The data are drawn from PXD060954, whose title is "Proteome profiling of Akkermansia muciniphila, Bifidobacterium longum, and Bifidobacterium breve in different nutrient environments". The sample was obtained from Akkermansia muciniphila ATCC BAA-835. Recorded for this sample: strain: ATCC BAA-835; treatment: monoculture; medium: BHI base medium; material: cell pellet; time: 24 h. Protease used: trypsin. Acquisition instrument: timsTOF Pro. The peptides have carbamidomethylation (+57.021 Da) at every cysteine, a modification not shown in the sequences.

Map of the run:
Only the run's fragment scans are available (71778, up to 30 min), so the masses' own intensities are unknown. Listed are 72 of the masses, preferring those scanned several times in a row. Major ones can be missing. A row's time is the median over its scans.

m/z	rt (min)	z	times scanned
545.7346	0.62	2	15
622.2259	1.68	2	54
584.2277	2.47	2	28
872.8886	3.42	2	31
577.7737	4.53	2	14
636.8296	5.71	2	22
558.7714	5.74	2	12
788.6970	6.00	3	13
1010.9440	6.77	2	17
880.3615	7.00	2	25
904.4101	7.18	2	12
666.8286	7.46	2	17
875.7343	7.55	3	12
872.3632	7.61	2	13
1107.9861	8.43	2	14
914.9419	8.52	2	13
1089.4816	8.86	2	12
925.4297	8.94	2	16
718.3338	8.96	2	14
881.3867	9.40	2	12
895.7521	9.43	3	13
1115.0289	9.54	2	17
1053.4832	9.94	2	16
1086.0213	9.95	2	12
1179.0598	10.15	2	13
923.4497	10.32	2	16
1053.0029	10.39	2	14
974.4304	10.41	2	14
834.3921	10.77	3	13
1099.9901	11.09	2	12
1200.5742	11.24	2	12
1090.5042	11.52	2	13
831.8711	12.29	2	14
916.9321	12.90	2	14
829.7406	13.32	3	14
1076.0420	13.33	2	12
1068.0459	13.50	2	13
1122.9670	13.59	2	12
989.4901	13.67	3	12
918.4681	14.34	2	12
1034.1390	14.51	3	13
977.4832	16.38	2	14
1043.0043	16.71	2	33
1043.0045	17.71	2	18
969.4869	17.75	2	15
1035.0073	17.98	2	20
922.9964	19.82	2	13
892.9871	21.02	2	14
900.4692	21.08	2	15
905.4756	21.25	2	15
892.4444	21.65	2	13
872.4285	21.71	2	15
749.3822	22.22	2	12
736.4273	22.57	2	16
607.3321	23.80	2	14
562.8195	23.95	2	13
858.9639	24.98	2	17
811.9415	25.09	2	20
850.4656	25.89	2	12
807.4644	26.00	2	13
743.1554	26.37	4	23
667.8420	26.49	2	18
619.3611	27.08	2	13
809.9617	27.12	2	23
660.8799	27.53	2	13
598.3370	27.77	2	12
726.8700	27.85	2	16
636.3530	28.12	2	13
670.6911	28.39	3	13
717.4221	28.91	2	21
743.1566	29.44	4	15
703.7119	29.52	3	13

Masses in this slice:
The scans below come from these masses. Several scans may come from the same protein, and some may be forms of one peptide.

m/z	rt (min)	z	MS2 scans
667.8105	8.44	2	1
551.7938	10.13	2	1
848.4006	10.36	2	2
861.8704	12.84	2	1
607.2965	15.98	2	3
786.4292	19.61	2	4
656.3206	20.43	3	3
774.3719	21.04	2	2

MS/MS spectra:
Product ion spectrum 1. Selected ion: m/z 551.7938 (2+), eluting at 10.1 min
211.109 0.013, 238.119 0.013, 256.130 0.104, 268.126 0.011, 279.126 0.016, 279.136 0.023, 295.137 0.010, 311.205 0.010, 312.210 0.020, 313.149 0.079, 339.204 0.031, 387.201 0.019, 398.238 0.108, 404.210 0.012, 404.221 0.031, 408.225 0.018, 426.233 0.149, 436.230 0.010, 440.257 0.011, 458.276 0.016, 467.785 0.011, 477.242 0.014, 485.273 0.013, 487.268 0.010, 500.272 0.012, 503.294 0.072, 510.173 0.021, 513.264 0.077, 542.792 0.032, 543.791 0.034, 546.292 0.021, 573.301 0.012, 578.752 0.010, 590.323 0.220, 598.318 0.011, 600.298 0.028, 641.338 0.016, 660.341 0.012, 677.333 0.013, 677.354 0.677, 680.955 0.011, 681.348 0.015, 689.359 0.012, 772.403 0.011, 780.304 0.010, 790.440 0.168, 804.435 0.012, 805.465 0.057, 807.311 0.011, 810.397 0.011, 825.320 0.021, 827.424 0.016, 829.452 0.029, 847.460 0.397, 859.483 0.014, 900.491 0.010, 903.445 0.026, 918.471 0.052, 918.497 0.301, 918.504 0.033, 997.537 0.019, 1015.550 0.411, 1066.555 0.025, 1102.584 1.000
Suggested sequence: SPAGLSSVQTR
Estimated probability: 99%
Peak identities:
238.119: b3-H2O
256.130: b3
295.137: b4-H2O
313.149: b4
339.204: int(PAGL)
387.201: y3-NH3
398.238: a5
404.221: y3
408.225: b5-H2O
426.233: b5
485.273: a6
503.294: y4
513.264: b6
542.792: parent-H2O²⁺
573.301: y5-NH3
590.323: y5
600.298: b7
677.354: y6
681.348: b8-H2O
790.440: y7
810.397: b9-NH3
827.424: b9
829.452: y8-H2O
847.460: y8
900.491: y9-H2O
918.504: y9
997.537: y10-H2O
1015.550: y10
1102.584: parent

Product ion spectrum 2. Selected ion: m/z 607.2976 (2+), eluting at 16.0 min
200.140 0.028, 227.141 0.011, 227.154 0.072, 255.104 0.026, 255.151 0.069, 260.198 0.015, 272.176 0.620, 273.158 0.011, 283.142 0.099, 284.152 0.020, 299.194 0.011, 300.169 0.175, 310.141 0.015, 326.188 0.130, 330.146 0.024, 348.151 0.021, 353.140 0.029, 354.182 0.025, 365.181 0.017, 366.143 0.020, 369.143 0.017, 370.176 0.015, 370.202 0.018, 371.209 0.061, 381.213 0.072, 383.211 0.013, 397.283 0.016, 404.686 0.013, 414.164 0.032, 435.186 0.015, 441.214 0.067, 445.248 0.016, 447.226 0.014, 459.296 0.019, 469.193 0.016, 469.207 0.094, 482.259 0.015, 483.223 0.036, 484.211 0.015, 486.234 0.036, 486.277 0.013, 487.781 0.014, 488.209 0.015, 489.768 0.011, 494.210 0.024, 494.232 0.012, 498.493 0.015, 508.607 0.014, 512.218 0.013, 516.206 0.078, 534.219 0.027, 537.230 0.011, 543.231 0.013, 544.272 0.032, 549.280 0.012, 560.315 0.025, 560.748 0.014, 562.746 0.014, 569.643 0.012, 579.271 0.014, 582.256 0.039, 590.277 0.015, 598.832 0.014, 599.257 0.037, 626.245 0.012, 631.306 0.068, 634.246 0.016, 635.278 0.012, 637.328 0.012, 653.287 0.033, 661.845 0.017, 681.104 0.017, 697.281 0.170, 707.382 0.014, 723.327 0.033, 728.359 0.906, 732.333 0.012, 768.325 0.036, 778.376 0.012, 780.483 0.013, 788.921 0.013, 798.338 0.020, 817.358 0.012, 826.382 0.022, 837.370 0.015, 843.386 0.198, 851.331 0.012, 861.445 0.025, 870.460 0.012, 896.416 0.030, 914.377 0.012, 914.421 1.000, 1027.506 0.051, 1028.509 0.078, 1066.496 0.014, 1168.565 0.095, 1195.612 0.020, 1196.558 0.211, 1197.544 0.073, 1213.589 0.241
Suggested sequence: WIADPSYYAK
Estimated probability: 99%
Peak identities:
200.140: y2-H2O
272.176: a2
300.169: b2
330.146: int(PSY-H2O)
348.151: int(PSY)
371.209: b3
381.213: y3
414.164: int(SYY)
486.234: b4
544.272: y4
582.256: int(PSYYA)
631.306: y5
728.359: y6
843.386: y7
896.416: y8-H2O
914.421: y8
1027.506: y9
1213.589: parent

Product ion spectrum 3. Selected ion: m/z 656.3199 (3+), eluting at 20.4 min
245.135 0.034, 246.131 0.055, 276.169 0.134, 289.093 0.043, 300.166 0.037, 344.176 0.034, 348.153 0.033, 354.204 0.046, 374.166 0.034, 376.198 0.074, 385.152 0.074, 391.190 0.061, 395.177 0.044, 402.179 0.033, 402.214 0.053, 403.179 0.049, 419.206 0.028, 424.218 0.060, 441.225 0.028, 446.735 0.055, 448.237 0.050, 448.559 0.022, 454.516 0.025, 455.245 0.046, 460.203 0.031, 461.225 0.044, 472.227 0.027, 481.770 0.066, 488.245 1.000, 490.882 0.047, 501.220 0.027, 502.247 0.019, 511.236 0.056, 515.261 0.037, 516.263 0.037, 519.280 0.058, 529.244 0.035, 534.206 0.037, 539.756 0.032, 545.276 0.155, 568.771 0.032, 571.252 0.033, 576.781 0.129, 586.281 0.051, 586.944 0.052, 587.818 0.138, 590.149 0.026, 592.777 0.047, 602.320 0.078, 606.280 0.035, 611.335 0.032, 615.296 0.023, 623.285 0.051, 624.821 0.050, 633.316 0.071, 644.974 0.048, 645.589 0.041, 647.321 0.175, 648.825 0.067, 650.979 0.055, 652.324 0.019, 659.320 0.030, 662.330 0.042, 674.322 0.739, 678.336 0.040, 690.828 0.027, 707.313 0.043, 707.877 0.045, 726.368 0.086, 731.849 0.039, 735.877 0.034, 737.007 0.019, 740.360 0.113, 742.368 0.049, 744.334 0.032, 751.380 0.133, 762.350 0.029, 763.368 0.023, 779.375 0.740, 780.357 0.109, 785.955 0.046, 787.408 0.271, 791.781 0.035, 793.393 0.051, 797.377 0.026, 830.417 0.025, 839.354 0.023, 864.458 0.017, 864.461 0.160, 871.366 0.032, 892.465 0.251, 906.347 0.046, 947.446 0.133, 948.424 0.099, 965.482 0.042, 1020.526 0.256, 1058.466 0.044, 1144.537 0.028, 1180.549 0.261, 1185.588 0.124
Suggested sequence: GNNHSLGVIQCLWPDTR
Estimated probability: 99%
Peak identities:
276.169: y2
374.166: y3-NH3
391.190: y3
402.179: int(IQC)
446.735: b9²⁺
460.203: int(CLW)
488.245: y4
502.247: b10-NH3²⁺
515.261: int(IQCL)
529.244: y8-H2O²⁺
586.281: y9-NH3²⁺
623.285: b6
647.321: b12²⁺
674.322: y5
731.849: b13-NH3²⁺
740.360: b13²⁺
751.380: a8
762.350: b8-NH3
779.375: b8
787.408: y6
864.461: a9
892.465: b9
947.446: y7
1020.526: b10
1058.466: y8-NH3
1180.549: b11

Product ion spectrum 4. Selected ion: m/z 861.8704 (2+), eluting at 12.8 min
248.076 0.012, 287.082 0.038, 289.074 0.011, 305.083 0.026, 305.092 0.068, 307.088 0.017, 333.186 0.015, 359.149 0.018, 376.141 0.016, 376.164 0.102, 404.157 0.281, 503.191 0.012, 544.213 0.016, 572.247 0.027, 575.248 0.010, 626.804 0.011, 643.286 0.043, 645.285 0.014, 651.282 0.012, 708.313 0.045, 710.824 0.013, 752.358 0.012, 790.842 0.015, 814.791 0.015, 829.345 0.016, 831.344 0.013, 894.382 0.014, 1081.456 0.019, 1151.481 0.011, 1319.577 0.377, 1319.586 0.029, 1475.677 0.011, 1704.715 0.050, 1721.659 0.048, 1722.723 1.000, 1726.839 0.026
Suggested sequence: CSGVPAAGEWSQCGTR
Estimated probability: 99%
Peak identities:
287.082: b3-H2O
305.092: b3
333.186: y3
376.164: a4
404.157: b4
572.247: b6
643.286: b7
651.282: y12-H2O²⁺
708.313: y6
829.345: b9
894.382: y7
1151.481: y10
1319.577: y12
1475.677: y14
1722.723: parent

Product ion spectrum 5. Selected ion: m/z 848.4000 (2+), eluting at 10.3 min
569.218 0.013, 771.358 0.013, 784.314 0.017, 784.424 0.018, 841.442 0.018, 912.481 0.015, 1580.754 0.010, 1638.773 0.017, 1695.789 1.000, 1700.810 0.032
Suggested sequence: no peptide assigned

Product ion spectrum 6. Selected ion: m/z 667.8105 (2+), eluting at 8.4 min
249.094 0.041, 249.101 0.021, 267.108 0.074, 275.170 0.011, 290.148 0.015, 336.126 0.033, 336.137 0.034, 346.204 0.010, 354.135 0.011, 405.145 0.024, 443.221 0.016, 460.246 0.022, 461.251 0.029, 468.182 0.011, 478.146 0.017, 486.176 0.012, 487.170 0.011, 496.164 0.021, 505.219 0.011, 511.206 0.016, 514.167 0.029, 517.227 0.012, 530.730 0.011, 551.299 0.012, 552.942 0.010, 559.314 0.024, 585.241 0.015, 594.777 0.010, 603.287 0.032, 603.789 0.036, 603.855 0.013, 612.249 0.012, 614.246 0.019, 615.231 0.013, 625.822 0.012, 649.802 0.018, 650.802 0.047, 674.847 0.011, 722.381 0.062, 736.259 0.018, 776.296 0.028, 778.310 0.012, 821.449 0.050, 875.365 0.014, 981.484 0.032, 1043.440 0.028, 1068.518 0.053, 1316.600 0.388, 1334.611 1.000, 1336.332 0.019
Suggested sequence: EHSCVYVNAAGK
Estimated probability: 99%
Peak identities:
249.101: b2-H2O
267.108: b2
275.170: y3
336.126: b3-H2O
346.204: y4
354.135: b3
443.221: y5-NH3
460.246: y5
486.176: a4
496.164: b4-H2O
514.167: b4
530.730: b9²⁺
559.314: y6
594.777: y11-NH3²⁺
603.287: y11²⁺
603.789: y11²⁺ isotope
722.381: y7
776.296: b6
821.449: y8
875.365: b7
981.484: y9
1068.518: y10
1334.611: parent

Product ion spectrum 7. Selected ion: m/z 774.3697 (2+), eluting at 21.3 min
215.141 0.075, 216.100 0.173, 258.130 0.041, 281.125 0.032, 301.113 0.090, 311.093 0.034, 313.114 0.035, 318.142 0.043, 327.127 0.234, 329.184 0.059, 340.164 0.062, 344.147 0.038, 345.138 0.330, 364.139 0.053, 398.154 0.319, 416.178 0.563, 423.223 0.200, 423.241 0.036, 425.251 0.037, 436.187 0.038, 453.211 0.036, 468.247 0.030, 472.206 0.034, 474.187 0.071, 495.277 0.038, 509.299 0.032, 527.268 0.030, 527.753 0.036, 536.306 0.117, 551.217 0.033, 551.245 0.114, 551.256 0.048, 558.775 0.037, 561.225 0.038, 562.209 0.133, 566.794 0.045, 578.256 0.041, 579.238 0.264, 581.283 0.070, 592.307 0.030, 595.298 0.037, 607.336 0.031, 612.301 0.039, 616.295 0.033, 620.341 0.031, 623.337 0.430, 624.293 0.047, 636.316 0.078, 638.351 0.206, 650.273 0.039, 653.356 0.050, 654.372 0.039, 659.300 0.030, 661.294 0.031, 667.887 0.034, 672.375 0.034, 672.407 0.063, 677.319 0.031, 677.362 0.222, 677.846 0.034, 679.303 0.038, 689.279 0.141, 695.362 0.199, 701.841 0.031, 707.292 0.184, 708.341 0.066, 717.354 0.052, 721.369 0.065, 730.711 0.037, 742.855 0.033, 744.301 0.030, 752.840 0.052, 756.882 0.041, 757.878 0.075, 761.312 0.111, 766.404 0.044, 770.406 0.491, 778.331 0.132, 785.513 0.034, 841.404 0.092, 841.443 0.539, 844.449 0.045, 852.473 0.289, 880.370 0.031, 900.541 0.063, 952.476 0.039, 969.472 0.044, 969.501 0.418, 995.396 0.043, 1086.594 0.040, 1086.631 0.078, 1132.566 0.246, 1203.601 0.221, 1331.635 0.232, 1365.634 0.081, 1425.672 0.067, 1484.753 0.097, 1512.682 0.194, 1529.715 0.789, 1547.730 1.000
Suggested sequence: NTEAYQAFSLFEK
Estimated probability: 99%
Peak identities:
216.100: b2
327.127: b3-H2O
345.138: b3
416.178: b4
423.223: y3
536.306: y4
551.245: a5
561.225: b5-H2O
562.209: b5-NH3
566.794: y9²⁺
579.238: b5
623.337: y5
679.303: a6
689.279: b6-H2O
707.292: b6
708.341: y12-H2O²⁺
717.354: y12²⁺
761.312: b7-NH3
770.406: y6
778.331: b7
841.443: y7
952.476: y8-NH3
969.501: y8
995.396: b9-NH3
1132.566: y9
1203.601: y10
1547.730: parent

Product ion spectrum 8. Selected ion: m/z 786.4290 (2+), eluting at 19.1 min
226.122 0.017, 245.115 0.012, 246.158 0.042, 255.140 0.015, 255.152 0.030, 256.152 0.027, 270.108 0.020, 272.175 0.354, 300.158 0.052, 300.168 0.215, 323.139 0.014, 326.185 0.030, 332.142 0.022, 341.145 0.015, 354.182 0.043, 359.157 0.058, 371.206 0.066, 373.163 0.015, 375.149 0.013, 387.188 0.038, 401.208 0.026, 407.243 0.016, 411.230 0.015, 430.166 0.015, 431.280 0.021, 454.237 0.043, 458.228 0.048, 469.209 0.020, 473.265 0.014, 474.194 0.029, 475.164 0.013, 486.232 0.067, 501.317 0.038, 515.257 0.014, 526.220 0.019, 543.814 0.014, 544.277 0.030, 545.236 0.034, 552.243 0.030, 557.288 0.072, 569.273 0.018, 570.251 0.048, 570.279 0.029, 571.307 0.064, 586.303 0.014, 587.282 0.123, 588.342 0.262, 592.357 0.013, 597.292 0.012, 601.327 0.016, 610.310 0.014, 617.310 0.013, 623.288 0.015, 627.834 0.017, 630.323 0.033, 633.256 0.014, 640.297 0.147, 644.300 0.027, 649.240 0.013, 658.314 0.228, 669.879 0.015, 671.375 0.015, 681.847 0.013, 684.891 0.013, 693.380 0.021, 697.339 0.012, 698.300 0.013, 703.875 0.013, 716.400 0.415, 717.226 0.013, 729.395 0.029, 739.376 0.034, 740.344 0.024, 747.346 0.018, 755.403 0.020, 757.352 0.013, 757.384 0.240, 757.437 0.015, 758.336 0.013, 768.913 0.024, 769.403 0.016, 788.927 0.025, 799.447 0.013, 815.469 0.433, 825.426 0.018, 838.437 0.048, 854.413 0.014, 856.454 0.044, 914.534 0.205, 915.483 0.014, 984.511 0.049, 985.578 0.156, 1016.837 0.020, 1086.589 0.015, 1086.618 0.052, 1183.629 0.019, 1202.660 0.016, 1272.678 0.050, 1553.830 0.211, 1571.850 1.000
Suggested sequence: WLADTAVVQSAAIAR
Estimated probability: 99%
Peak identities:
246.158: y2
272.175: a2
300.168: b2
359.157: int(ADTA)
371.206: b3
387.188: int(DTAV)
486.232: b4
501.317: y5
543.814: y11²⁺
569.273: b5-H2O
587.282: b5
588.342: y6
601.327: y12²⁺
627.834: y13-H2O²⁺
630.323: a6
640.297: b6-H2O
658.314: b6
693.380: y14²⁺
716.400: y7
739.376: b7-H2O
757.384: b7
815.469: y8
838.437: b8-H2O
856.454: b8
914.534: y9
984.511: b9
985.578: y10
1086.618: y11
1183.629: y12-H2O
1272.678: y13
1571.850: parent

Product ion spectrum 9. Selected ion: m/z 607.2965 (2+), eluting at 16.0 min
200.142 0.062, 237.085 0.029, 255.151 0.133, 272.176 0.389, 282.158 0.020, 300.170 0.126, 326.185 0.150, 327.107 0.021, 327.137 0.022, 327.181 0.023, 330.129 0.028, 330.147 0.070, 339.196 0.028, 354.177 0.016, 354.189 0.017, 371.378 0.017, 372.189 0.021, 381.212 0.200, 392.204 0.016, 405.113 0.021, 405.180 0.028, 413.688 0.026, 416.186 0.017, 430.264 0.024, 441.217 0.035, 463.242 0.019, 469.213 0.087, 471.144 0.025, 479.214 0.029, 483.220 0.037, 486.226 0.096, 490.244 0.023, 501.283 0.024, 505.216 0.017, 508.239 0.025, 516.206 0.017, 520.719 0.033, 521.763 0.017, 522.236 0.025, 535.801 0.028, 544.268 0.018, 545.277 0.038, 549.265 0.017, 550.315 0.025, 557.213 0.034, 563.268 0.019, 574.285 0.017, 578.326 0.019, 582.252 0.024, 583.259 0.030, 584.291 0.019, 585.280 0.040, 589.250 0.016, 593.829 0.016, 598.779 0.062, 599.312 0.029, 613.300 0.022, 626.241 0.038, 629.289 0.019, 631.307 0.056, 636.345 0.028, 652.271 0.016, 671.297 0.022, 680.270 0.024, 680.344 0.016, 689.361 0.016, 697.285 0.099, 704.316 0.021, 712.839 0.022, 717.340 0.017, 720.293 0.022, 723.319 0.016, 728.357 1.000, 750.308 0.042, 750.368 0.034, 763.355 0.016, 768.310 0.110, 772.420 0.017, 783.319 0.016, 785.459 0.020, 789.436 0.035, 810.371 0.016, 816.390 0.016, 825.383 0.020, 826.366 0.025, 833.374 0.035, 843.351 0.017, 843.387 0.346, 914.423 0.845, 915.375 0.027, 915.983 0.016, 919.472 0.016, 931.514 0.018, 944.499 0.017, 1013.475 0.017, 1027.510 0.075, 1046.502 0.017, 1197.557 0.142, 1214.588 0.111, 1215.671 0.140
Same precursor as scan 2 and at about the same time. The peaks in common include scan 2's b4, y3, y4, y5, y6, y7, y8 and y9.
Suggested sequence: WIADPSYYAK
Estimated probability: 99%
Peak identities:
272.176: a2
282.158: b2-H2O
300.170: b2
381.212: y3
413.688: y7-NH3²⁺
486.226: b4
544.268: y4
582.252: int(PSYYA)
598.779: parent-NH3²⁺
613.300: y5-H2O
631.307: y5
728.357: y6
825.383: y7-H2O
826.366: y7-NH3
833.374: b7
843.387: y7
914.423: y8
1027.510: y9

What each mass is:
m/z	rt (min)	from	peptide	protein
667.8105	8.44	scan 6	EHSCVYVNAAGK	Lipoprotein (B2UQU0)
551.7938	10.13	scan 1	SPAGLSSVQTR	beta-N-acetylhexosaminidase (B2UNM1)
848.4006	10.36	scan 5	unknown	-
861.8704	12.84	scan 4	CSGVPAAGEWSQCGTR	beta-N-acetylhexosaminidase (B2UNM1)
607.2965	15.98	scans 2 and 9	WIADPSYYAK	beta-N-acetylhexosaminidase (B2UNM1)
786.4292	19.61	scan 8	WLADTAVVQSAAIAR	Lipoprotein (B2UQU0)
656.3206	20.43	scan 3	GNNHSLGVIQCLWPDTR	beta-N-acetylhexosaminidase (B2UNM1)
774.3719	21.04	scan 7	NTEAYQAFSLFEK	beta-N-acetylhexosaminidase (B2UNM1)

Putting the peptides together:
- Scans 1, 2, 3, 4, 7 and 9: 5 peptides of beta-N-acetylhexosaminidase (Amuc_1924, B2UNM1). These scans cover residues 361-377, 420-432, 476-486, 541-556 and 642-651 of its 664 residues.
- Scans 6 and 8: 2 peptides of Lipoprotein (Amuc_0997, B2UQU0). These scans cover residues 67-81 and 139-150 of its 235 residues.